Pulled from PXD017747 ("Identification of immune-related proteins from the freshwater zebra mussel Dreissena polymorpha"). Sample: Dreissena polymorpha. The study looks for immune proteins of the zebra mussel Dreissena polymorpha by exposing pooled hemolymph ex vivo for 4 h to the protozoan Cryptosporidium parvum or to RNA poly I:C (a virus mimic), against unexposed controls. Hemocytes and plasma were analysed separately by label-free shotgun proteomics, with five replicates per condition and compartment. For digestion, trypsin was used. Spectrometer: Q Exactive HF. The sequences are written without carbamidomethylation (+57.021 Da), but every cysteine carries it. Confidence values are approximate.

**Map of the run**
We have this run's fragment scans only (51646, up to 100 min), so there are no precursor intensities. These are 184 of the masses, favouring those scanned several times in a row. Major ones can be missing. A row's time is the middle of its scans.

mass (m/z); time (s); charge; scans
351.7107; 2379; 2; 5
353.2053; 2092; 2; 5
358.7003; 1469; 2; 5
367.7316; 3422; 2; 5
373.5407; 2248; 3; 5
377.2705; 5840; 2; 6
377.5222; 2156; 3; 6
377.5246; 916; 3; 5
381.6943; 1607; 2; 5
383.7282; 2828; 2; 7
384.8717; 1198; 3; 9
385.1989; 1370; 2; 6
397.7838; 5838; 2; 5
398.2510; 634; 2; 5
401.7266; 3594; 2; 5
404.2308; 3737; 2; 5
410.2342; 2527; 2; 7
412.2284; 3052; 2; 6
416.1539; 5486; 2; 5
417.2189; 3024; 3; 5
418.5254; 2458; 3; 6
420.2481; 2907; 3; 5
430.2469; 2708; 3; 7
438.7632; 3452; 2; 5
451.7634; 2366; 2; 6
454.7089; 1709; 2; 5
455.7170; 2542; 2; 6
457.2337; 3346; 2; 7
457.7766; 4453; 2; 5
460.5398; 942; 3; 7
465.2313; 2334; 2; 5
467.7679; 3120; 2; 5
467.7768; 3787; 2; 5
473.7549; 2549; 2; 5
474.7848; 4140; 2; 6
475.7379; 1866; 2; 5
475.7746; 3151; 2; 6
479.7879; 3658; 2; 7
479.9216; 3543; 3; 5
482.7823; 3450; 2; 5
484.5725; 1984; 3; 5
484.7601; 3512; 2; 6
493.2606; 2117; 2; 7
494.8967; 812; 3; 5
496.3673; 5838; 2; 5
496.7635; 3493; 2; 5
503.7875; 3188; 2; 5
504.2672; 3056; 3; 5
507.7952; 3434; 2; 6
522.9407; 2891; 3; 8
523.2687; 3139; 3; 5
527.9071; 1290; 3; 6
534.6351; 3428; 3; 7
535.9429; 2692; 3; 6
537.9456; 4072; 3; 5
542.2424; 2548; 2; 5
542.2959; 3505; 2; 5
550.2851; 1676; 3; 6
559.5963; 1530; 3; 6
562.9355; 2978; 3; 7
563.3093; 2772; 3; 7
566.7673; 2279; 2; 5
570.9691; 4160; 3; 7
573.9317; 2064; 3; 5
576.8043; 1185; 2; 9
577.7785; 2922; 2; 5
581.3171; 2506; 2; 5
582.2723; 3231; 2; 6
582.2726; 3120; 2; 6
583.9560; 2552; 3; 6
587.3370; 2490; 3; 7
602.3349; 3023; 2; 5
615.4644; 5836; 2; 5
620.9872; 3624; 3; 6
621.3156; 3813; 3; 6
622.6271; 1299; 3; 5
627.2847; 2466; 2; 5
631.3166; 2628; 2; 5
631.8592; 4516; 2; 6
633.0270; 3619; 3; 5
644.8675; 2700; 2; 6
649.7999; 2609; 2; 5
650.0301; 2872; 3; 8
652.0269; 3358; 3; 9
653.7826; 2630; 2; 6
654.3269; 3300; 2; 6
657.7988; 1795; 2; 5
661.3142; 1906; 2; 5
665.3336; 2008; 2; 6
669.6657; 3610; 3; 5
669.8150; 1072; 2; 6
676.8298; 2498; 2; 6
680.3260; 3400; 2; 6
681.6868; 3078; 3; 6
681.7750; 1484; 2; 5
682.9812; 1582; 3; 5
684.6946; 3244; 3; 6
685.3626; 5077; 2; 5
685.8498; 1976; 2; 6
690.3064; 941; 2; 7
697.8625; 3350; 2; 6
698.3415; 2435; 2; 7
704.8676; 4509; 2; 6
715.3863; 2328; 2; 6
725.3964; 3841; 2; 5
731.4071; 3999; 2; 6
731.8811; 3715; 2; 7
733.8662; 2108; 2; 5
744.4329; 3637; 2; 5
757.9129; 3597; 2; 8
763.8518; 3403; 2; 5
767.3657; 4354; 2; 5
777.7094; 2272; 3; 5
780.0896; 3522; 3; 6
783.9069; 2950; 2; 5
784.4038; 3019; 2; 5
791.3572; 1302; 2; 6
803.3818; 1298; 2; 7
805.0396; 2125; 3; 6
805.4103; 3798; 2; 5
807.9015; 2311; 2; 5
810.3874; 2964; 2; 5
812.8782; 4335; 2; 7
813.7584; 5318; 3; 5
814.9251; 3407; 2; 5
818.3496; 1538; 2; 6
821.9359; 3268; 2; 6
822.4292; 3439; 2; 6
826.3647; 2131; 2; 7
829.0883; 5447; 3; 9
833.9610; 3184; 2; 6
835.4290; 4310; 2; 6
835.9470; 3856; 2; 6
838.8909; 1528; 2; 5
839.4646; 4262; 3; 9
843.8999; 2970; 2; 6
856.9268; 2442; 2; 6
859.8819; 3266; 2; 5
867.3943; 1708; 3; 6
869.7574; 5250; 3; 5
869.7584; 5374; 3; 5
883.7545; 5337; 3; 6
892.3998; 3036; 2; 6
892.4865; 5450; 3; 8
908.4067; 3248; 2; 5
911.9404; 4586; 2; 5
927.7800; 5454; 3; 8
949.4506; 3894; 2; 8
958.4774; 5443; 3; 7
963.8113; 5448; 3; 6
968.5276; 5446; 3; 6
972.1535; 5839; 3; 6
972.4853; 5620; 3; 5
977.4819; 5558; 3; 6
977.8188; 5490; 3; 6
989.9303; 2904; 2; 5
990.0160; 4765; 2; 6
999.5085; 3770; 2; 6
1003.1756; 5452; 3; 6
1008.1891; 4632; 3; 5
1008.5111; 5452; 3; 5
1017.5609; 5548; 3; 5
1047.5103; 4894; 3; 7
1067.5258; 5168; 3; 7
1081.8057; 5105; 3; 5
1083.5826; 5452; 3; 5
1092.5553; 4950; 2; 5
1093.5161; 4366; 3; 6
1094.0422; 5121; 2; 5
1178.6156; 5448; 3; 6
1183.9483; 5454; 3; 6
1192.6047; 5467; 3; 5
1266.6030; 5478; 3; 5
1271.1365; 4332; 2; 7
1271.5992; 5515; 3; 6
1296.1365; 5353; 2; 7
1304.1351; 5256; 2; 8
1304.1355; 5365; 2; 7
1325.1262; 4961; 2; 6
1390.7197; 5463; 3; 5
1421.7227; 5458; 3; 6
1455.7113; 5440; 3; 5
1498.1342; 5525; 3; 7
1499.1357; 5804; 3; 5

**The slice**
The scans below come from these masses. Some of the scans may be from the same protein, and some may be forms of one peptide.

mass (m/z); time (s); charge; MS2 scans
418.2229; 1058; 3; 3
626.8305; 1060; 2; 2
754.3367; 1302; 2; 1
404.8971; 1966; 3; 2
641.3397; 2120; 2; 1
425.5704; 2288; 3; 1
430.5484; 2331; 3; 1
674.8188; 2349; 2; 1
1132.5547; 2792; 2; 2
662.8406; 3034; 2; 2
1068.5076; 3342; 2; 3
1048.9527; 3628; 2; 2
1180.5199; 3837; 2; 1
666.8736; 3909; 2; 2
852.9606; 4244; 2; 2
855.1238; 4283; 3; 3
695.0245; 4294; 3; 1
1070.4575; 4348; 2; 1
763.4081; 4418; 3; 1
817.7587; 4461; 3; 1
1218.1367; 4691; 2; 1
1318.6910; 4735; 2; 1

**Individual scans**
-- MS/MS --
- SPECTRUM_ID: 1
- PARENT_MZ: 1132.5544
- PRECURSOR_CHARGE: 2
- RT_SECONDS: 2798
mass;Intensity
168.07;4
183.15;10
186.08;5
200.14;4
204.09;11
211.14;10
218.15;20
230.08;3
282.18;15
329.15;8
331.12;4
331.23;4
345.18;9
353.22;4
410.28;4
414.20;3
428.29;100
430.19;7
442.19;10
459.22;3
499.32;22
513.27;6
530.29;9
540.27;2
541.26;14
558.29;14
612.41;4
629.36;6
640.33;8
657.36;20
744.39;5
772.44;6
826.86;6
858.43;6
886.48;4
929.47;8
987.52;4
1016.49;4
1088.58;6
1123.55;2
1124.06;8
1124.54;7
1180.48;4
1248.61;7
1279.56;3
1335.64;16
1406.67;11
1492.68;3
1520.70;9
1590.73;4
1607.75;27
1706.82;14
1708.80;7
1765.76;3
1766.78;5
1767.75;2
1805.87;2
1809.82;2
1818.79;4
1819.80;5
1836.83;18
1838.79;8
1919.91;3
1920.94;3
Best candidate: KTDNVVSNASCTTNCLAPLAK
Assignment confidence: firm
Alternative assignments: none close
From: Glyceraldehyde-3-phosphate dehydrogenase (DPMN_123012, A0A9D4GTI0)
Annotated peaks: {"218.15": "y2", "331.23": "y3", "428.29": "y4", "499.32": "y5", "612.41": "y6", "772.44": "y7", "886.48": "y8", "987.52": "y9", "1088.58": "y10", "1248.61": "y11", "1335.64": "y12", "1406.67": "y13", "1520.70": "y14", "1607.75": "y15", "1706.82": "y16", "1805.87": "y17", "1919.91": "y18", "345.18": "b3", "459.22": "b4", "558.29": "b5", "657.36": "b6", "744.39": "b7", "858.43": "b8", "929.47": "b9", "1016.49": "b10", "1492.68": "b14", "826.86": "b15²⁺", "1765.76": "b16", "1836.83": "b17", "200.14": "y2-H2O", "410.28": "y4-H2O", "1590.73": "y15-NH3", "442.19": "b4-NH3", "540.27": "b5-H2O", "541.26": "b5-NH3", "640.33": "b6-NH3", "1818.79": "b17-H2O", "1819.80": "b17-NH3", "530.29": "a5", "629.36": "a6", "1123.55": "p-H2O²⁺", "1124.06": "p-NH3²⁺", "183.15": "int PL-CO", "211.14": "int PL", "230.08": "int DN", "282.18": "int LAP", "329.15": "int DNV", "331.12": "int TDN", "353.22": "int APLA", "430.19": "int TDNV"}

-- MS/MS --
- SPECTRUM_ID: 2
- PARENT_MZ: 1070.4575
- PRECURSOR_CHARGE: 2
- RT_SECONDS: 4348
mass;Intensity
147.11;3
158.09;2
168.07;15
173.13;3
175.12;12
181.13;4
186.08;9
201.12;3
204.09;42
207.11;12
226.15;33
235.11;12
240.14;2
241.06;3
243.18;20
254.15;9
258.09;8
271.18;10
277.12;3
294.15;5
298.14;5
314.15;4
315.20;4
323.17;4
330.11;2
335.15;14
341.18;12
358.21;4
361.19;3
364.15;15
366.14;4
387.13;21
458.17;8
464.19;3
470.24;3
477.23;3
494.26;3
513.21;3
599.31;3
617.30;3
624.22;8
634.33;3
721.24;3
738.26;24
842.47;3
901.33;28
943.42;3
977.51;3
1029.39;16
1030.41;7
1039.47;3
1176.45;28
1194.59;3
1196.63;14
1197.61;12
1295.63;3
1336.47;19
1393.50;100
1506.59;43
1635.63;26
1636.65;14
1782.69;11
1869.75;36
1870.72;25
Best candidate: K(carb)VSFELGCFQYNCECR
Assignment confidence: fair
Alternative assignments: (carb)-KVSFELGCFQYNCECR (speculative)
From: Uncharacterized protein (DPMN_031327, A0A9D4RIZ7)
Annotated peaks under the best match: {"175.12": "y1", "335.15": "y2", "464.19": "y3", "624.22": "y4", "738.26": "y5", "901.33": "y6", "1029.39": "y7", "1176.45": "y8", "1336.47": "y9", "1393.50": "y10", "1506.59": "y11", "1635.63": "y12", "1782.69": "y13", "1869.75": "y14", "271.18": "b2", "358.21": "b3", "634.33": "b5", "158.09": "y1-NH3", "721.24": "y5-NH3", "254.15": "b2-NH3", "341.18": "b3-NH3", "617.30": "b5-NH3", "243.18": "a2", "207.11": "int SF-CO", "235.11": "int SF", "364.15": "int SFE", "477.23": "int SFEL"}

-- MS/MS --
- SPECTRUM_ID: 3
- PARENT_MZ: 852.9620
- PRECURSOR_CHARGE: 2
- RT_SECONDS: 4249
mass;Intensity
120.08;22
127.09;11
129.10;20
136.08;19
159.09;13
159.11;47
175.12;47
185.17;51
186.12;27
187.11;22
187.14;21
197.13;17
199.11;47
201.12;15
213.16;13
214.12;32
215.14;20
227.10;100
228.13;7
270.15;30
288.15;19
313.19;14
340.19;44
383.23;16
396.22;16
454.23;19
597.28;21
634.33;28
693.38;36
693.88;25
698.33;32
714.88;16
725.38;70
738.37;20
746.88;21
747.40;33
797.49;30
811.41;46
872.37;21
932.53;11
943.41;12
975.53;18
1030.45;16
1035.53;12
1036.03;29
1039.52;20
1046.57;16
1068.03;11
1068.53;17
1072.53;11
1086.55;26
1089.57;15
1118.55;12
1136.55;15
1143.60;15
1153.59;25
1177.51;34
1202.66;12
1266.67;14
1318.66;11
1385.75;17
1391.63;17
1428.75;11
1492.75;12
Best candidate: VIPELNGK(carb)LTGM(ox)AFR
Assignment confidence: good
Alternative assignments: none close
From: Glyceraldehyde-3-phosphate dehydrogenase (DPMN_123012, A0A9D4GTI0)
Annotated peaks: {"175.12": "y1", "597.28": "y5", "698.33": "y6", "811.41": "y7", "1039.52": "y9", "1153.59": "y10", "1266.67": "y11", "1492.75": "y13", "746.88": "y13²⁺", "213.16": "b2", "634.33": "y6-CH4SO", "1089.57": "y10-CH4SO", "1136.55": "y10-NH3", "1202.66": "y11-CH4SO", "1428.75": "y13-CH4SO", "714.88": "y13-CH4SO²⁺", "738.37": "y13-NH3²⁺", "185.17": "a2", "340.19": "int IPE", "454.23": "int PELN", "120.08": "immonium F"}

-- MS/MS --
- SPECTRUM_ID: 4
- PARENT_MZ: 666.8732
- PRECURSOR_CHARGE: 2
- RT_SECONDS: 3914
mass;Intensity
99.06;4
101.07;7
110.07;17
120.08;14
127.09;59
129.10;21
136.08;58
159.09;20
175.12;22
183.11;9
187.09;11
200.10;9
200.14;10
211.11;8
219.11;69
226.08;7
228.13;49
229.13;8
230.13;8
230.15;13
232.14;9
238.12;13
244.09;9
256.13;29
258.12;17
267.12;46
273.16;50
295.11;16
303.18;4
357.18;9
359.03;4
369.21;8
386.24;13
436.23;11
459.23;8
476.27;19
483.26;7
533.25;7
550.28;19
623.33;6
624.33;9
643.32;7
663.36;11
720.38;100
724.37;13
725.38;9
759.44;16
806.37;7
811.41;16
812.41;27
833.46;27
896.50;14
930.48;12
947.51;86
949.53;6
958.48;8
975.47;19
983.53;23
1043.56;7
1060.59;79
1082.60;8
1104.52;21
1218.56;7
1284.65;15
Best candidate: TK(carb)INIGINGFGR
Assignment confidence: good
Alternative assignments: none close
From: Glyceraldehyde-3-phosphate dehydrogenase (DPMN_123012, A0A9D4GTI0)
Annotated peaks: {"175.12": "y1", "232.14": "y2", "436.23": "y4", "550.28": "y5", "663.36": "y6", "720.38": "y7", "833.46": "y8", "947.51": "y9", "1060.59": "y10", "273.16": "b2", "386.24": "b3", "533.25": "y5-NH3", "930.48": "y9-NH3", "1043.56": "y10-NH3", "256.13": "b2-NH3", "369.21": "b3-NH3", "483.26": "b4-NH3", "200.14": "int IN-CO", "228.13": "int IN", "120.08": "immonium F"}

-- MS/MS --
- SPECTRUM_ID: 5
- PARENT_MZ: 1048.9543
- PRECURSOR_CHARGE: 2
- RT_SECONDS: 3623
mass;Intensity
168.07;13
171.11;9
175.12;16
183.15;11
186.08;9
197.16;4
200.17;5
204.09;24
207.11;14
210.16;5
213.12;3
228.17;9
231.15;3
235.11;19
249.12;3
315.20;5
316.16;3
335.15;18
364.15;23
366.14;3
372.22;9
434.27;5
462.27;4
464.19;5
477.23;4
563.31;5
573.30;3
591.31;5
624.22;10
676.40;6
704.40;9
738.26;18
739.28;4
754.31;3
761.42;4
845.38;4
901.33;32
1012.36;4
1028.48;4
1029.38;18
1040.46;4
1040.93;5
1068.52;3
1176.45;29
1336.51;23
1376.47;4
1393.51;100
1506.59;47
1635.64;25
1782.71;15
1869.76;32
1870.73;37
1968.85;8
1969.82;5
Best candidate: KVSFELGCFQYNCECR
Assignment confidence: firm
Alternative assignments: none close
From: Uncharacterized protein (DPMN_031327, A0A9D4RIZ7)
Annotated peaks: {"175.12": "y1", "335.15": "y2", "464.19": "y3", "624.22": "y4", "738.26": "y5", "901.33": "y6", "1029.38": "y7", "1176.45": "y8", "1393.51": "y10", "1506.59": "y11", "1635.64": "y12", "1782.71": "y13", "228.17": "b2", "315.20": "b3", "462.27": "b4", "591.31": "b5", "704.40": "b6", "761.42": "b7", "1068.52": "b9", "1012.36": "y7-NH3", "1376.47": "y10-NH3", "210.16": "b2-H2O", "573.30": "b5-H2O", "200.17": "a2", "434.27": "a4", "676.40": "a6", "171.11": "int LG", "207.11": "int SF-CO", "235.11": "int SF", "364.15": "int SFE", "477.23": "int SFEL"}

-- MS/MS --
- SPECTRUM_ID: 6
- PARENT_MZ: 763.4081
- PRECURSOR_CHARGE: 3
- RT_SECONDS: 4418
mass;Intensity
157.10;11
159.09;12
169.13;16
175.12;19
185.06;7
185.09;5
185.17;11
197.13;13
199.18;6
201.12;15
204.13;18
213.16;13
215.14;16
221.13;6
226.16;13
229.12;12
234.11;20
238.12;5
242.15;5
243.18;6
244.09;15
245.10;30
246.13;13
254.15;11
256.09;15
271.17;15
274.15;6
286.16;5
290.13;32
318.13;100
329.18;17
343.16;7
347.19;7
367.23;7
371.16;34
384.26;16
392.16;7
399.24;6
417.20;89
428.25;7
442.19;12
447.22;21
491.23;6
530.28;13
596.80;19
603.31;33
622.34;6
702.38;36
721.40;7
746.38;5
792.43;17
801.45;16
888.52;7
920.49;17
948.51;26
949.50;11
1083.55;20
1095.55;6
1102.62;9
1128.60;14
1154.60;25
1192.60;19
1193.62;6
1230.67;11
Best candidate: K(carb)VIISAPSADAPM(ox)FVVGVNEGK
Assignment confidence: speculative
Alternative assignments: none close
From: Glyceraldehyde-3-phosphate dehydrogenase (DPMN_123012, A0A9D4GTI0), if the peptide is right
Annotated peaks: {"204.13": "y2", "447.22": "y4", "603.31": "y6", "702.38": "y7", "801.45": "y8", "948.51": "y9", "1095.55": "y10", "1192.60": "y11", "596.80": "y11²⁺", "271.17": "b2", "384.26": "b3", "1128.60": "y11-CH4SO", "254.15": "b2-NH3", "367.23": "b3-NH3", "243.18": "a2", "343.16": "int VNE", "371.16": "int PSAD", "392.16": "int PM(ox)F", "442.19": "int PSADA", "491.23": "int PM(ox)FV"}

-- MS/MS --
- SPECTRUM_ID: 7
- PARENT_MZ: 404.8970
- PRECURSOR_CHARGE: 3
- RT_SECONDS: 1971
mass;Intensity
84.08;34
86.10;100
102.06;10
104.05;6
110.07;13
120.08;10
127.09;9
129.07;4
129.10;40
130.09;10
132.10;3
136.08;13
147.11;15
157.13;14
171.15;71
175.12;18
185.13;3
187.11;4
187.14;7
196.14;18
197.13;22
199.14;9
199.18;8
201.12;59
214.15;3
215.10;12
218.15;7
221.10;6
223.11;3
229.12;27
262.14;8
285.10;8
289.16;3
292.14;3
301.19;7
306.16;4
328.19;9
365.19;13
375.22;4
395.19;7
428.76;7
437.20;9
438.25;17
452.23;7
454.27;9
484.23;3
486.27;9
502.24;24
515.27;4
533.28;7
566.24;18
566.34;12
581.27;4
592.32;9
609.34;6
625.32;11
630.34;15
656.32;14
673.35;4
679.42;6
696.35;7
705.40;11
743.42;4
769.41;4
Best candidate: unassigned

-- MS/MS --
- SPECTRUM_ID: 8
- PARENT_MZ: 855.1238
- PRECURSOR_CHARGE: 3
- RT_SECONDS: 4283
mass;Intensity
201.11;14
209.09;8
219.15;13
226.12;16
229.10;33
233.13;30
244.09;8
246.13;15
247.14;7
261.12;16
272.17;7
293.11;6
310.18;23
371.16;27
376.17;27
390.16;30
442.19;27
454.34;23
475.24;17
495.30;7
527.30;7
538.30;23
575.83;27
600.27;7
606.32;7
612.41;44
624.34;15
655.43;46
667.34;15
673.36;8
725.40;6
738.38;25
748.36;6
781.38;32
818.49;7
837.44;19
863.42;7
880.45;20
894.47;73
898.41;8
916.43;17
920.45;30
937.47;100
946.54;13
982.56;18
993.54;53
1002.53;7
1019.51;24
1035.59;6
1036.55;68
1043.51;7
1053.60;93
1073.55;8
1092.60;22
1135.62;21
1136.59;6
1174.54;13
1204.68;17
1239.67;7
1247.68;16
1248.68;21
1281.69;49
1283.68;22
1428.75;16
Best candidate: KVIISAPSADAPMFVVGVNEGK(carb)YK
Assignment confidence: good
Alternative assignments: none close
From: Glyceraldehyde-3-phosphate dehydrogenase (DPMN_123012, A0A9D4GTI0)
Annotated peaks: {"310.18": "y2", "538.30": "y4", "667.34": "y5", "781.38": "y6", "880.45": "y7", "937.47": "y8", "1036.55": "y9", "1135.62": "y10", "454.34": "b4", "612.41": "b6", "982.56": "b10", "1053.60": "b11", "527.30": "b11²⁺", "575.83": "b12²⁺", "1281.69": "b13", "1428.75": "b14", "863.42": "y7-NH3", "920.45": "y8-NH3", "1019.51": "y9-NH3", "1035.59": "b11-H2O", "201.11": "int PM-CO", "219.15": "int FV-CO", "229.10": "int PM", "244.09": "int NE", "247.14": "int FV", "371.16": "int PSAD", "376.17": "int PMF", "442.19": "int PSADA", "475.24": "int PMFV"}

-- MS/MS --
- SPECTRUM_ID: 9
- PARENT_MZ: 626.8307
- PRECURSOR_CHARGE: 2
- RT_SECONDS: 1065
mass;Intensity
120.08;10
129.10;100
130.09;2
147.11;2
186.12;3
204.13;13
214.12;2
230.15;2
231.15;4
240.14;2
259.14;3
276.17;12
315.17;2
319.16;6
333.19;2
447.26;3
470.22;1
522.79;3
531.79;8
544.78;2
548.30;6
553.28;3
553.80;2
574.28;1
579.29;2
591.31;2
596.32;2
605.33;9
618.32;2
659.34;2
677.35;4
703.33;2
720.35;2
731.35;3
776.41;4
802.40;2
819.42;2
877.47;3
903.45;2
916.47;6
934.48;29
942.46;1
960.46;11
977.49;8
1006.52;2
Best candidate: (carb)-FKGTVETKDGK
Assignment confidence: tentative
Alternative assignments: FKGTVETK(carb)DGK (speculative); FK(carb)GTVETKDGK (speculative)
From: Glyceraldehyde-3-phosphate dehydrogenase (DPMN_123012, A0A9D4GTI0), if the peptide is right
Annotated peaks under the best match: {"147.11": "y1", "204.13": "y2", "319.16": "y3", "447.26": "y4", "548.30": "y5", "677.35": "y6", "776.41": "y7", "877.47": "y8", "531.79": "y10²⁺", "129.10": "y1-H2O", "130.09": "y1-NH3", "186.12": "y2-H2O", "659.34": "y6-H2O", "522.79": "y10-H2O²⁺", "618.32": "p-NH3²⁺", "120.08": "immonium F"}

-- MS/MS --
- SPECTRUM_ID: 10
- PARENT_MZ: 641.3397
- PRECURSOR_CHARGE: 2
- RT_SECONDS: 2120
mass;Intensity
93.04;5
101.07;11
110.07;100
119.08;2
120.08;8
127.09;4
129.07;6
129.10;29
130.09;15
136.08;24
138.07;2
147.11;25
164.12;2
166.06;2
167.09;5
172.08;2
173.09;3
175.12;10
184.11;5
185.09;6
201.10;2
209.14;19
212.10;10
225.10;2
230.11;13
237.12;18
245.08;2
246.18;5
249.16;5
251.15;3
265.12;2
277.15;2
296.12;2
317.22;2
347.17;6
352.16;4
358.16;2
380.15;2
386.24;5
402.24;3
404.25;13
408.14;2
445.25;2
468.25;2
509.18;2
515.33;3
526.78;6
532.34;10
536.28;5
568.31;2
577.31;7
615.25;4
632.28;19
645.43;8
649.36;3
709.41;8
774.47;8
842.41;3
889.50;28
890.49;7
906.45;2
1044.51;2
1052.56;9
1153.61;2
Best candidate: GATYDEIKSAVK
Assignment confidence: firm
Alternative assignments: none close
From: Glyceraldehyde-3-phosphate dehydrogenase (DPMN_123012, A0A9D4GTI0)
Annotated peaks: {"147.11": "y1", "246.18": "y2", "317.22": "y3", "404.25": "y4", "532.34": "y5", "645.43": "y6", "774.47": "y7", "889.50": "y8", "445.25": "y8²⁺", "1052.56": "y9", "526.78": "y9²⁺", "1153.61": "y10", "577.31": "y10²⁺", "129.07": "b2", "230.11": "b3", "129.10": "y1-H2O", "130.09": "y1-NH3", "386.24": "y4-H2O", "515.33": "y5-NH3", "568.31": "y10-H2O²⁺", "212.10": "b3-H2O", "101.07": "a2", "173.09": "int AT", "237.12": "int TY-CO", "245.08": "int DE", "265.12": "int TY", "358.16": "int DEI", "380.15": "int TYD", "408.14": "int YDE", "509.18": "int TYDE", "136.08": "immonium Y"}

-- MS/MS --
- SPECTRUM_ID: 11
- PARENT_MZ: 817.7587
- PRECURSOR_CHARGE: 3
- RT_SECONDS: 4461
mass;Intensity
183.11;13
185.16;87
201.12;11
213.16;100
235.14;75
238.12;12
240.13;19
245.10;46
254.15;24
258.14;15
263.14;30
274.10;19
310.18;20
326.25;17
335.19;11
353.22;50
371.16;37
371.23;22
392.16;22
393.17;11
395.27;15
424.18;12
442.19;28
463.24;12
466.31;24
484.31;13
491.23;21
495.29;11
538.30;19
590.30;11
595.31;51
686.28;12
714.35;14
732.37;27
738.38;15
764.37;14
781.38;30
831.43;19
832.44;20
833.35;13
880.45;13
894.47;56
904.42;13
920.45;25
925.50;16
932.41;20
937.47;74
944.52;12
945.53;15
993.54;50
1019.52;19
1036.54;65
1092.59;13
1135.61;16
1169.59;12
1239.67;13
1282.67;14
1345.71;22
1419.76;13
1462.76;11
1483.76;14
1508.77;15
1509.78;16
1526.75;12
Against scan 8, the neutral mass is about 112.10 Da lighter. Shared peaks include that scan's y2, y4, y6, y7, y8, y9 and y10. Moved by the same mass: that scan's b13 to 1169.59 (b12 here).
Best candidate: VIISAPSADAPM(ox)FVVGVNEGK(carb)YK
Assignment confidence: good
Alternative assignments: none close
From: Glyceraldehyde-3-phosphate dehydrogenase (DPMN_123012, A0A9D4GTI0)
Annotated peaks: {"310.18": "y2", "538.30": "y4", "781.38": "y6", "880.45": "y7", "937.47": "y8", "1036.54": "y9", "1135.61": "y10", "1282.67": "y11", "213.16": "b2", "326.25": "b3", "484.31": "b5", "925.50": "b10", "1169.59": "b12", "920.45": "y8-NH3", "1019.52": "y9-NH3", "395.27": "b4-H2O", "466.31": "b5-H2O", "185.16": "a2", "274.10": "int SAD", "371.16": "int PSAD", "392.16": "int PM(ox)F", "442.19": "int PSADA", "491.23": "int PM(ox)FV", "590.30": "int PM(ox)FVV"}

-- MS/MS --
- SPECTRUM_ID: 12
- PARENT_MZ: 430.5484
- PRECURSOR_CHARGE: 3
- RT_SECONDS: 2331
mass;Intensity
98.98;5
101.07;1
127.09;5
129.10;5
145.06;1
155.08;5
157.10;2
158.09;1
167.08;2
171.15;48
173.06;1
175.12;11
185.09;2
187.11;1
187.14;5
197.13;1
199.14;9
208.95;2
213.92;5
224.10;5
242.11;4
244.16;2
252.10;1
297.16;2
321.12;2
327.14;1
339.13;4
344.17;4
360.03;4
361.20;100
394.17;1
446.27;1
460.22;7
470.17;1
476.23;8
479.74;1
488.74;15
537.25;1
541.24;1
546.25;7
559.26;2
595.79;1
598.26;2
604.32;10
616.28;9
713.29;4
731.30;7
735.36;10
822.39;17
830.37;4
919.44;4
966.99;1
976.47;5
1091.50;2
Best candidate: VVDGPSMKDWR
Assignment confidence: firm
Alternative assignments: none close
From: Glyceraldehyde-3-phosphate dehydrogenase (DPMN_123012, A0A9D4GTI0)
Annotated peaks: {"175.12": "y1", "361.20": "y2", "476.23": "y3", "604.32": "y4", "735.36": "y5", "822.39": "y6", "919.44": "y7", "460.22": "y7²⁺", "976.47": "y8", "488.74": "y8²⁺", "1091.50": "y9", "546.25": "y9²⁺", "595.79": "y10²⁺", "199.14": "b2", "158.09": "y1-NH3", "344.17": "y2-NH3", "479.74": "y8-H2O²⁺", "537.25": "y9-H2O²⁺", "171.15": "a2", "127.09": "int GP-CO", "145.06": "int DG-CO", "155.08": "int GP", "157.10": "int PS-CO", "167.08": "int PS-H2O", "173.06": "int DG", "185.09": "int PS", "224.10": "int GPS-H2O", "242.11": "int GPS", "559.26": "int PSMKD"}

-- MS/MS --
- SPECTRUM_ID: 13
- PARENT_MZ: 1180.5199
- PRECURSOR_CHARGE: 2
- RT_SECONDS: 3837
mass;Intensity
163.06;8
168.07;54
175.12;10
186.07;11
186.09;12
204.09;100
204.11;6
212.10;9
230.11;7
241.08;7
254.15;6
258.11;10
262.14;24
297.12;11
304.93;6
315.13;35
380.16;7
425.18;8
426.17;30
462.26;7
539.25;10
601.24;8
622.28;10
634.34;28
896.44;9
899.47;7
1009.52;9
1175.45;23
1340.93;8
Best candidate: unknown

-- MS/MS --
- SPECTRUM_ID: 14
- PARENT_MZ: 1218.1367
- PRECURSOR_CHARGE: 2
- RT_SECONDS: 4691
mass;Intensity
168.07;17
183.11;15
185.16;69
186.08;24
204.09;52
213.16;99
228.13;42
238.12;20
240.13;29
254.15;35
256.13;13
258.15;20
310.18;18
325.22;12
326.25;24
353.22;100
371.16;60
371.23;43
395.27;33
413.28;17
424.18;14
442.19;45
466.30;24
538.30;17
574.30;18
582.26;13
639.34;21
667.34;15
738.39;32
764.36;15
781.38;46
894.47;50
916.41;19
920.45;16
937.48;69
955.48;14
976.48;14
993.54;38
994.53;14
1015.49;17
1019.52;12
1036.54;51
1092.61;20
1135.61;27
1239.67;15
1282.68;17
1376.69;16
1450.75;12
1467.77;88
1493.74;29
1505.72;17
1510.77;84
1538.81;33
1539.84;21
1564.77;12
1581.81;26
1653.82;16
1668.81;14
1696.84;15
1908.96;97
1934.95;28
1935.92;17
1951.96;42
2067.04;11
Relative to scan 11, this peptide measures about 16.00 Da lighter. The peaks in common include that scan's b3, y2, y4, y6, y8, y9, y10 and y11.
Best candidate: VIISAPSADAPMFVVGVNEGK(carb)YK
Assignment confidence: good
Alternative assignments: none close
From: Glyceraldehyde-3-phosphate dehydrogenase (DPMN_123012, A0A9D4GTI0)
Annotated peaks: {"310.18": "y2", "538.30": "y4", "667.34": "y5", "781.38": "y6", "937.48": "y8", "1036.54": "y9", "1135.61": "y10", "1282.68": "y11", "1510.77": "y13", "1581.81": "y14", "1696.84": "y15", "1951.96": "y18", "976.48": "y18²⁺", "213.16": "b2", "326.25": "b3", "413.28": "b4", "764.36": "y6-NH3", "920.45": "y8-NH3", "1019.52": "y9-NH3", "1493.74": "y13-NH3", "1564.77": "y14-NH3", "395.27": "b4-H2O", "466.30": "b5-H2O", "185.16": "a2", "238.12": "int SAP-H2O", "256.13": "int SAP", "371.16": "int PSAD", "442.19": "int PSADA", "574.30": "int PMFVV"}

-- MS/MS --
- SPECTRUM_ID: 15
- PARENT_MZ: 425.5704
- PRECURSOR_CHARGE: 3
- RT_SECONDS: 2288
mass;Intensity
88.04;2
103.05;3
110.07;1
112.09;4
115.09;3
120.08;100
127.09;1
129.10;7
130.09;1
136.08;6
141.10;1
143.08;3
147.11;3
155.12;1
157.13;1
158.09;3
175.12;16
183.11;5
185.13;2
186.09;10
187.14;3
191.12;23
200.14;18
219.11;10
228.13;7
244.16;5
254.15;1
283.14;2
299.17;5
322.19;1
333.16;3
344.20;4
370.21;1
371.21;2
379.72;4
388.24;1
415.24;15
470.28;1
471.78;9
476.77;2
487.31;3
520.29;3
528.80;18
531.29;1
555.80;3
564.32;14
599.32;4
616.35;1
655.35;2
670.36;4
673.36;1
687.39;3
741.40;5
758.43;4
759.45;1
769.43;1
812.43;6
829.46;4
Best candidate: CIVSKAVADRR
Assignment confidence: speculative
Alternative assignments: none close
From: Uncharacterized protein (DPMN_097629, A0A9D4LC31), if the peptide is right
Annotated peaks: {"175.12": "y1", "616.35": "y5", "687.39": "y6", "344.20": "y6²⁺", "758.43": "b7", "379.72": "b7²⁺", "829.46": "b8", "415.24": "b8²⁺", "158.09": "y1-NH3", "599.32": "y5-NH3", "670.36": "y6-NH3", "741.40": "b7-NH3", "812.43": "b8-NH3", "88.04": "immonium D", "112.09": "immonium R-NH3"}

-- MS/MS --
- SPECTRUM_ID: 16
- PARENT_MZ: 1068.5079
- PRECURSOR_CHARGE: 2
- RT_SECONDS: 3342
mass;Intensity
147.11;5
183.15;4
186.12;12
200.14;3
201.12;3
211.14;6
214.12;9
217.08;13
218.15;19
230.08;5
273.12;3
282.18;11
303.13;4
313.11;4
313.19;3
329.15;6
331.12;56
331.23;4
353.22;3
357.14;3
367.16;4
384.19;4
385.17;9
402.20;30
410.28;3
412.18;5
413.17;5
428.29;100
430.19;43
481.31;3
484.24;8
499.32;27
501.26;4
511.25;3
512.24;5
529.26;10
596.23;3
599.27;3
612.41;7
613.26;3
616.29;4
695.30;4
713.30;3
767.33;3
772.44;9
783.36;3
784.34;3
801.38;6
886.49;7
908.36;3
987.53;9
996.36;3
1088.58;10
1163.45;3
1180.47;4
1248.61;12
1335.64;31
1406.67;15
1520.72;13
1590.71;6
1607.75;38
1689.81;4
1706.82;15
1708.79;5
Compared with scan 1, the neutral mass is about 128.09 Da lighter. Recurring here: that scan's y9, y10, y11, y12, y13, y14, y15 and y16. Moved by the same mass: that scan's b3 to 217.08 (b2 here), b4 to 331.12 (b3 here), b5 to 430.19 (b4 here), b6 to 529.26 (b5 here), b7 to 616.29 (b6 here).
Best candidate: TDNVVSNASCTTNCLAPLAK
Assignment confidence: firm
Alternative assignments: none close
From: Glyceraldehyde-3-phosphate dehydrogenase (DPMN_123012, A0A9D4GTI0)
Annotated peaks: {"147.11": "y1", "218.15": "y2", "331.23": "y3", "428.29": "y4", "499.32": "y5", "612.41": "y6", "772.44": "y7", "886.49": "y8", "987.53": "y9", "1088.58": "y10", "1248.61": "y11", "1335.64": "y12", "1406.67": "y13", "1520.72": "y14", "1607.75": "y15", "1706.82": "y16", "217.08": "b2", "331.12": "b3", "430.19": "b4", "529.26": "b5", "616.29": "b6", "801.38": "b8", "200.14": "y2-H2O", "201.12": "y2-NH3", "410.28": "y4-H2O", "1590.71": "y15-NH3", "1689.81": "y16-NH3", "313.11": "b3-H2O", "412.18": "b4-H2O", "413.17": "b4-NH3", "511.25": "b5-H2O", "512.24": "b5-NH3", "599.27": "b6-NH3", "783.36": "b8-H2O", "784.34": "b8-NH3", "303.13": "a3", "402.20": "a4", "501.26": "a5", "183.15": "int PL-CO", "186.12": "int NV-CO", "211.14": "int PL", "214.12": "int NV", "230.08": "int DN", "273.12": "int SNA", "282.18": "int LAP", "313.19": "int NVV", "329.15": "int DNV", "353.22": "int APLA"}

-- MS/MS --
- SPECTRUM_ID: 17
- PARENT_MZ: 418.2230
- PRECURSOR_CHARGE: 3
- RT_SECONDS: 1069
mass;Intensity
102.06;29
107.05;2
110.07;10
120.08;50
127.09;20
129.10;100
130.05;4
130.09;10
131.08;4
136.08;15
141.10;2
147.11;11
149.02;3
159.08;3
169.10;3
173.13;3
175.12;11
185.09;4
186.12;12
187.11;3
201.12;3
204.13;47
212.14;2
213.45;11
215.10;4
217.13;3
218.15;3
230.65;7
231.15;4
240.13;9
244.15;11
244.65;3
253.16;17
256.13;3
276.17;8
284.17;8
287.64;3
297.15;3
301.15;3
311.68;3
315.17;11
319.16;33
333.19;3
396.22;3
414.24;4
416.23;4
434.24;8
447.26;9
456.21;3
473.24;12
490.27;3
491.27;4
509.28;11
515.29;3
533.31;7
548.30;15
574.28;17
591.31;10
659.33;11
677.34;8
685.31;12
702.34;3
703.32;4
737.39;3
Best candidate: FKGTVETK(carb)DGK
Assignment confidence: good
Alternative assignments: none close
From: Glyceraldehyde-3-phosphate dehydrogenase (DPMN_123012, A0A9D4GTI0)
Annotated peaks: {"147.11": "y1", "204.13": "y2", "319.16": "y3", "490.27": "y4", "591.31": "y5", "276.17": "b2", "333.19": "b3", "434.24": "b4", "533.31": "b5", "129.10": "y1-H2O", "130.09": "y1-NH3", "186.12": "y2-H2O", "187.11": "y2-NH3", "301.15": "y3-H2O", "473.24": "y4-NH3", "574.28": "y5-NH3", "287.64": "y5-NH3²⁺", "702.34": "y6-H2O", "703.32": "y6-NH3", "416.23": "b4-H2O", "515.29": "b5-H2O", "102.06": "immonium E", "120.08": "immonium F"}

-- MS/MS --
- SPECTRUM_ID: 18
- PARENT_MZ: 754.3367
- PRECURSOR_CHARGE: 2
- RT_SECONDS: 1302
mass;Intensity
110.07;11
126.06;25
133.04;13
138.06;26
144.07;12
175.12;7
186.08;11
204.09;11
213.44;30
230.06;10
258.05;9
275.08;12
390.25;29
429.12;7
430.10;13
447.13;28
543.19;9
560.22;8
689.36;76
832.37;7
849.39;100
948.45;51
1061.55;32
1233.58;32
Best candidate: CNGDLVCPSDKSR
Assignment confidence: firm
Alternative assignments: none close
From: Uncharacterized protein (DPMN_031327, A0A9D4RIZ7)
Annotated peaks: {"175.12": "y1", "390.25": "y3", "689.36": "y6", "849.39": "y7", "948.45": "y8", "1061.55": "y9", "1233.58": "y11", "275.08": "b2", "447.13": "b4", "560.22": "b5", "832.37": "y7-NH3", "258.05": "b2-NH3", "429.12": "b4-H2O", "430.10": "b4-NH3", "543.19": "b5-NH3", "133.04": "a1"}

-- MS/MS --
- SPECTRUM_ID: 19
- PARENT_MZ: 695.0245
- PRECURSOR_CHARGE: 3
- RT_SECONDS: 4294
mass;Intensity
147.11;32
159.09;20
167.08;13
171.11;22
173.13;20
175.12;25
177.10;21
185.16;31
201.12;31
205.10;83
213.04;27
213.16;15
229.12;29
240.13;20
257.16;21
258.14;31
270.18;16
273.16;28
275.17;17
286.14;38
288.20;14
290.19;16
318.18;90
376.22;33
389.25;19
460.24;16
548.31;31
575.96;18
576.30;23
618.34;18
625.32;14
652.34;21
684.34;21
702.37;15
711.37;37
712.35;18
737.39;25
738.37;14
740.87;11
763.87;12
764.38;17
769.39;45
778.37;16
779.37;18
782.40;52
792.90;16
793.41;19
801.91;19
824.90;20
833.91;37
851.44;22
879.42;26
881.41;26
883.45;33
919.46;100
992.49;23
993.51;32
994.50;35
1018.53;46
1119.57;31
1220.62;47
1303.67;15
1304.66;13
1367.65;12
Best candidate: FGIVEGLM(ox)TTVHAYTATQK
Assignment confidence: firm
Alternative assignments: none close
From: Glyceraldehyde-3-phosphate dehydrogenase (DPMN_123012, A0A9D4GTI0)
Annotated peaks: {"147.11": "y1", "275.17": "y2", "376.22": "y3", "548.31": "y5", "711.37": "y6", "782.40": "y7", "919.46": "y8", "460.24": "y8²⁺", "1018.53": "y9", "1119.57": "y10", "1220.62": "y11", "1367.65": "y12", "684.34": "y12²⁺", "740.87": "y13²⁺", "769.39": "y14²⁺", "833.91": "y15²⁺", "883.45": "y16²⁺", "205.10": "b2", "318.18": "b3", "257.16": "y2-H2O", "258.14": "y2-NH3", "1303.67": "y12-CH4SO", "652.34": "y12-CH4SO²⁺", "737.39": "y14-CH4SO²⁺", "801.91": "y15-CH4SO²⁺", "824.90": "y15-H2O²⁺", "851.44": "y16-CH4SO²⁺", "177.10": "a2", "290.19": "a3", "171.11": "int GI", "173.13": "int TV-CO", "185.16": "int IV-CO", "201.12": "int TV", "213.16": "int IV", "229.12": "int VE", "270.18": "int GIV", "286.14": "int VEG"}

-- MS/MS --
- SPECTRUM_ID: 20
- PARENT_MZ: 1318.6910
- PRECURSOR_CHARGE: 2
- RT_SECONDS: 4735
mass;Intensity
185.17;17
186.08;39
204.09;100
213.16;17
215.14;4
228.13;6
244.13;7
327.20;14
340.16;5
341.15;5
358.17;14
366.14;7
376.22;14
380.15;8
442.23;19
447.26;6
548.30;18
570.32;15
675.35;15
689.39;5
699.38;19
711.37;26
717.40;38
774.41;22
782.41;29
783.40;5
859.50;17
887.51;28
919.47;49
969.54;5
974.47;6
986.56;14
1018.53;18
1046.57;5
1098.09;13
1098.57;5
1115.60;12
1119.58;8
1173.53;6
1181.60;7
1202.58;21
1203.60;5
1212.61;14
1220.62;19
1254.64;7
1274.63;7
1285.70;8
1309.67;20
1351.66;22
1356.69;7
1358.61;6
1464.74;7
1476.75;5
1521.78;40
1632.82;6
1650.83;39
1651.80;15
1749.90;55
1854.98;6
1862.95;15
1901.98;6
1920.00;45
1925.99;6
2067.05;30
Relative to scan 19, the neutral mass is about 553.32 Da heavier. Recurring here: scan 19's y3, y5, y6, y7, y8, y9, y10 and y11.
Best candidate: VINDKFGIVEGLMTTVHAYTATQK
Assignment confidence: firm
Alternative assignments: none close
From: Glyceraldehyde-3-phosphate dehydrogenase (DPMN_123012, A0A9D4GTI0)
Annotated peaks: {"376.22": "y3", "447.26": "y4", "548.30": "y5", "711.37": "y6", "782.41": "y7", "919.47": "y8", "1018.53": "y9", "1119.58": "y10", "1220.62": "y11", "1351.66": "y12", "1464.74": "y13", "1521.78": "y14", "1650.83": "y15", "1749.90": "y16", "1862.95": "y17", "1920.00": "y18", "2067.05": "y19", "1098.09": "y20²⁺", "1212.61": "y22²⁺", "213.16": "b2", "327.20": "b3", "442.23": "b4", "570.32": "b5", "717.40": "b6", "774.41": "b7", "887.51": "b8", "986.56": "b9", "1115.60": "b10", "1285.70": "b12", "1854.98": "b17", "1925.99": "b18", "1181.60": "b22²⁺", "1203.60": "y11-NH3", "1632.82": "y15-H2O", "1901.98": "y18-H2O", "699.38": "b6-H2O", "969.54": "b9-NH3", "1098.57": "b10-NH3", "185.17": "a2", "859.50": "a8", "1309.67": "p-H2O²⁺", "228.13": "int IN", "244.13": "int DK", "358.17": "int NDK"}

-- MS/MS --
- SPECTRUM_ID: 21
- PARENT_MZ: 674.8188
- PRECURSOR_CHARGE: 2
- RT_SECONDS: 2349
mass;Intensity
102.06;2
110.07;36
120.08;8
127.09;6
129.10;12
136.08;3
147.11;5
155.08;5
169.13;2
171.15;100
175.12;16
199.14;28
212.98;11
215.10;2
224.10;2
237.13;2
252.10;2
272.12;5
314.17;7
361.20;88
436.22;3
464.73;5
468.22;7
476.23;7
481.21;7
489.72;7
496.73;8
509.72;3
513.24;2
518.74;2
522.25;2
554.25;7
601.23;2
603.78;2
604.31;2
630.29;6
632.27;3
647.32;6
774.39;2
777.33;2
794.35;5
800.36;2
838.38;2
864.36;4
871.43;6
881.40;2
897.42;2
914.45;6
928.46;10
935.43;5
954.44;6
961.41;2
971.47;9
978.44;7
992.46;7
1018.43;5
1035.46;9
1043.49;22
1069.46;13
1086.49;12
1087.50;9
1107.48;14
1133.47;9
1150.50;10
Compared with scan 12, this peptide measures about 59.00 Da heavier. Shared peaks include scan 12's b2, y1, y2 and y3. Shifted by that mass, divided by the ion's charge: that scan's y5 to 794.35, y6 to 881.40, y7 to 978.44, y7²⁺ to 489.72, y8 to 1035.46.
Best candidate: VVDGPSM(ox)K(carb)DWR
Assignment confidence: good
Alternative assignments: none close
From: Glyceraldehyde-3-phosphate dehydrogenase (DPMN_123012, A0A9D4GTI0)
Annotated peaks: {"175.12": "y1", "361.20": "y2", "476.23": "y3", "647.32": "y4", "794.35": "y5", "881.40": "y6", "978.44": "y7", "489.72": "y7²⁺", "1035.46": "y8", "1150.50": "y9", "199.14": "b2", "314.17": "b3", "630.29": "y4-NH3", "777.33": "y5-NH3", "864.36": "y6-NH3", "914.45": "y7-CH4SO", "961.41": "y7-NH3", "481.21": "y7-NH3²⁺", "971.47": "y8-CH4SO", "1018.43": "y8-NH3", "509.72": "y8-NH3²⁺", "1133.47": "y9-NH3", "171.15": "a2", "127.09": "int GP-CO", "155.08": "int GP", "215.10": "int VD", "272.12": "int VDG"}

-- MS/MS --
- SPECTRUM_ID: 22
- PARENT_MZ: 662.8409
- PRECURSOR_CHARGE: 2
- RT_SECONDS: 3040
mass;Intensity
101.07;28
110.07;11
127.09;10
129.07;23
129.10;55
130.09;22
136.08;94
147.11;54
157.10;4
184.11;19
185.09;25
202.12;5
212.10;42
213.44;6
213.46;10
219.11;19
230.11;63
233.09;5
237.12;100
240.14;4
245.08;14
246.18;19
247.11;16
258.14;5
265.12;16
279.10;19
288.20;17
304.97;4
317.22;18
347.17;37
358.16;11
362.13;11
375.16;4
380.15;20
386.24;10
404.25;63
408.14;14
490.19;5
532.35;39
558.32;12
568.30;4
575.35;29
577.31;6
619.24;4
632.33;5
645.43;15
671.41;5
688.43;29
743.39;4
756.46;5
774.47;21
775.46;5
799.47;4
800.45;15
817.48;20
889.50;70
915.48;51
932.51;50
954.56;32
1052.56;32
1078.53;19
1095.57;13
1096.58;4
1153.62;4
Compared with scan 10, the neutral mass is about 43.00 Da heavier. The peaks in common include that scan's b2, b3, y1, y2, y3 and y4. Shifted by that mass: that scan's y5 to 575.35, y6 to 688.43, y7 to 817.48, y8 to 932.51, y9 to 1095.57.
Best candidate: GATYDEIK(carb)SAVK
Assignment confidence: good
Alternative assignments: none close
From: Glyceraldehyde-3-phosphate dehydrogenase (DPMN_123012, A0A9D4GTI0)
Annotated peaks: {"147.11": "y1", "246.18": "y2", "317.22": "y3", "404.25": "y4", "575.35": "y5", "688.43": "y6", "817.48": "y7", "932.51": "y8", "1095.57": "y9", "129.07": "b2", "230.11": "b3", "129.10": "y1-H2O", "130.09": "y1-NH3", "386.24": "y4-H2O", "558.32": "y5-NH3", "671.41": "y6-NH3", "799.47": "y7-H2O", "800.45": "y7-NH3", "915.48": "y8-NH3", "1078.53": "y9-NH3", "212.10": "b3-H2O", "375.16": "b4-H2O", "490.19": "b5-H2O", "619.24": "b6-H2O", "101.07": "a2", "202.12": "a3", "237.12": "int TY-CO", "240.14": "int SAV-H2O", "245.08": "int DE", "247.11": "int TY-H2O", "258.14": "int SAV", "265.12": "int TY", "279.10": "int YD", "358.16": "int DEI", "362.13": "int TYD-H2O", "380.15": "int TYD", "408.14": "int YDE", "136.08": "immonium Y"}

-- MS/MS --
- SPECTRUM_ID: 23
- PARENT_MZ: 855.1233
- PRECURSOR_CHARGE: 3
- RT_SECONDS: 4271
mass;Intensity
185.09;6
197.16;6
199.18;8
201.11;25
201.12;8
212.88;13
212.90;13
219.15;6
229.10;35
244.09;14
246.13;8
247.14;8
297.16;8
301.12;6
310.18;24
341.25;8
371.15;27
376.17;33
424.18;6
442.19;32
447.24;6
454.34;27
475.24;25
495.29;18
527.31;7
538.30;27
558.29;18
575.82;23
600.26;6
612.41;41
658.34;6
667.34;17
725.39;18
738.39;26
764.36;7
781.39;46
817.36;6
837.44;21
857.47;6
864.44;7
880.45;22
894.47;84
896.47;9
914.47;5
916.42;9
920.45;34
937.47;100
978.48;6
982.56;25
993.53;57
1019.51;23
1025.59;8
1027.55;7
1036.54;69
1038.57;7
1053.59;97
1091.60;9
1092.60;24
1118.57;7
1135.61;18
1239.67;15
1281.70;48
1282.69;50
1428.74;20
Same precursor as scan 8 and at about the same time. Shared peaks include scan 8's y2, y4, y5, y6, y7, y8, y9 and y10.
Best candidate: KVIISAPSADAPMFVVGVNEGK(carb)YK
Assignment confidence: good
Alternative assignments: none close
From: Glyceraldehyde-3-phosphate dehydrogenase (DPMN_123012, A0A9D4GTI0)
Annotated peaks: {"310.18": "y2", "538.30": "y4", "667.34": "y5", "781.39": "y6", "880.45": "y7", "937.47": "y8", "1036.54": "y9", "1135.61": "y10", "1282.69": "y11", "341.25": "b3", "454.34": "b4", "612.41": "b6", "982.56": "b10", "1053.59": "b11", "527.31": "b11²⁺", "575.82": "b12²⁺", "1281.70": "b13", "1428.74": "b14", "764.36": "y6-NH3", "920.45": "y8-NH3", "1019.51": "y9-NH3", "1118.57": "y10-NH3", "185.09": "int PS", "201.11": "int PM-CO", "201.12": "int IS", "219.15": "int FV-CO", "229.10": "int PM", "244.09": "int NE", "247.14": "int FV", "301.12": "int NEG", "376.17": "int PMF", "442.19": "int PSADA", "475.24": "int PMFV"}

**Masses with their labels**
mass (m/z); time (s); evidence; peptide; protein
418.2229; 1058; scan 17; FKGTVETK(carb)DGK; Glyceraldehyde-3-phosphate dehydrogenase (A0A9D4GTI0)
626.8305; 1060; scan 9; (carb)-FKGTVETKDGK (only a guess); Glyceraldehyde-3-phosphate dehydrogenase (A0A9D4GTI0), if the peptide is right
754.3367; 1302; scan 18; CNGDLVCPSDKSR; Uncharacterized protein (A0A9D4RIZ7)
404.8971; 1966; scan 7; unknown; -
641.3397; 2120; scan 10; GATYDEIKSAVK; Glyceraldehyde-3-phosphate dehydrogenase (A0A9D4GTI0)
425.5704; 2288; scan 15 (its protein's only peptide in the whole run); CIVSKAVADRR (only a guess); Uncharacterized protein (A0A9D4LC31), if the peptide is right (rests on one peptide)
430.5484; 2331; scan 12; VVDGPSMKDWR; Glyceraldehyde-3-phosphate dehydrogenase (A0A9D4GTI0)
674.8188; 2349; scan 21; VVDGPSM(ox)K(carb)DWR; Glyceraldehyde-3-phosphate dehydrogenase (A0A9D4GTI0)
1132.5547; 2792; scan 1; KTDNVVSNASCTTNCLAPLAK; Glyceraldehyde-3-phosphate dehydrogenase (A0A9D4GTI0)
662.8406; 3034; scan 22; GATYDEIK(carb)SAVK; Glyceraldehyde-3-phosphate dehydrogenase (A0A9D4GTI0)
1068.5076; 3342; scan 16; TDNVVSNASCTTNCLAPLAK; Glyceraldehyde-3-phosphate dehydrogenase (A0A9D4GTI0)
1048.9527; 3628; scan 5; KVSFELGCFQYNCECR; Uncharacterized protein (A0A9D4RIZ7)
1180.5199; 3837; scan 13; unknown; -
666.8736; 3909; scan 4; TK(carb)INIGINGFGR; Glyceraldehyde-3-phosphate dehydrogenase (A0A9D4GTI0)
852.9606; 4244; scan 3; VIPELNGK(carb)LTGM(ox)AFR; Glyceraldehyde-3-phosphate dehydrogenase (A0A9D4GTI0)
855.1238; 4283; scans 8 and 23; KVIISAPSADAPMFVVGVNEGK(carb)YK; Glyceraldehyde-3-phosphate dehydrogenase (A0A9D4GTI0)
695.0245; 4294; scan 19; FGIVEGLM(ox)TTVHAYTATQK; Glyceraldehyde-3-phosphate dehydrogenase (A0A9D4GTI0)
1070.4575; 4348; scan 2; K(carb)VSFELGCFQYNCECR (site uncertain); Uncharacterized protein (A0A9D4RIZ7)
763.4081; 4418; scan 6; K(carb)VIISAPSADAPM(ox)FVVGVNEGK (only a guess); Glyceraldehyde-3-phosphate dehydrogenase (A0A9D4GTI0), if the peptide is right
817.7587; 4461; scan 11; VIISAPSADAPM(ox)FVVGVNEGK(carb)YK; Glyceraldehyde-3-phosphate dehydrogenase (A0A9D4GTI0)
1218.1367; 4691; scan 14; VIISAPSADAPMFVVGVNEGK(carb)YK; Glyceraldehyde-3-phosphate dehydrogenase (A0A9D4GTI0)
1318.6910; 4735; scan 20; VINDKFGIVEGLMTTVHAYTATQK; Glyceraldehyde-3-phosphate dehydrogenase (A0A9D4GTI0)

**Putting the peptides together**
- Scans 1, 3, 4, 8, 10, 11, 12, 14, 16, 17, 19, 20, 21, 22 and 23: 11 peptides of Glyceraldehyde-3-phosphate dehydrogenase (DPMN_123012, A0A9D4GTI0). These scans cover residues 2-13, 56-66, 118-197, 220-234 and 252-263 of its 337 residues. Scans 6 and 9 may belong here too.
- Scans 2, 5 and 18: 2 peptides of Uncharacterized protein (DPMN_031327, A0A9D4RIZ7). These scans cover residues 14-42 of its 83 residues.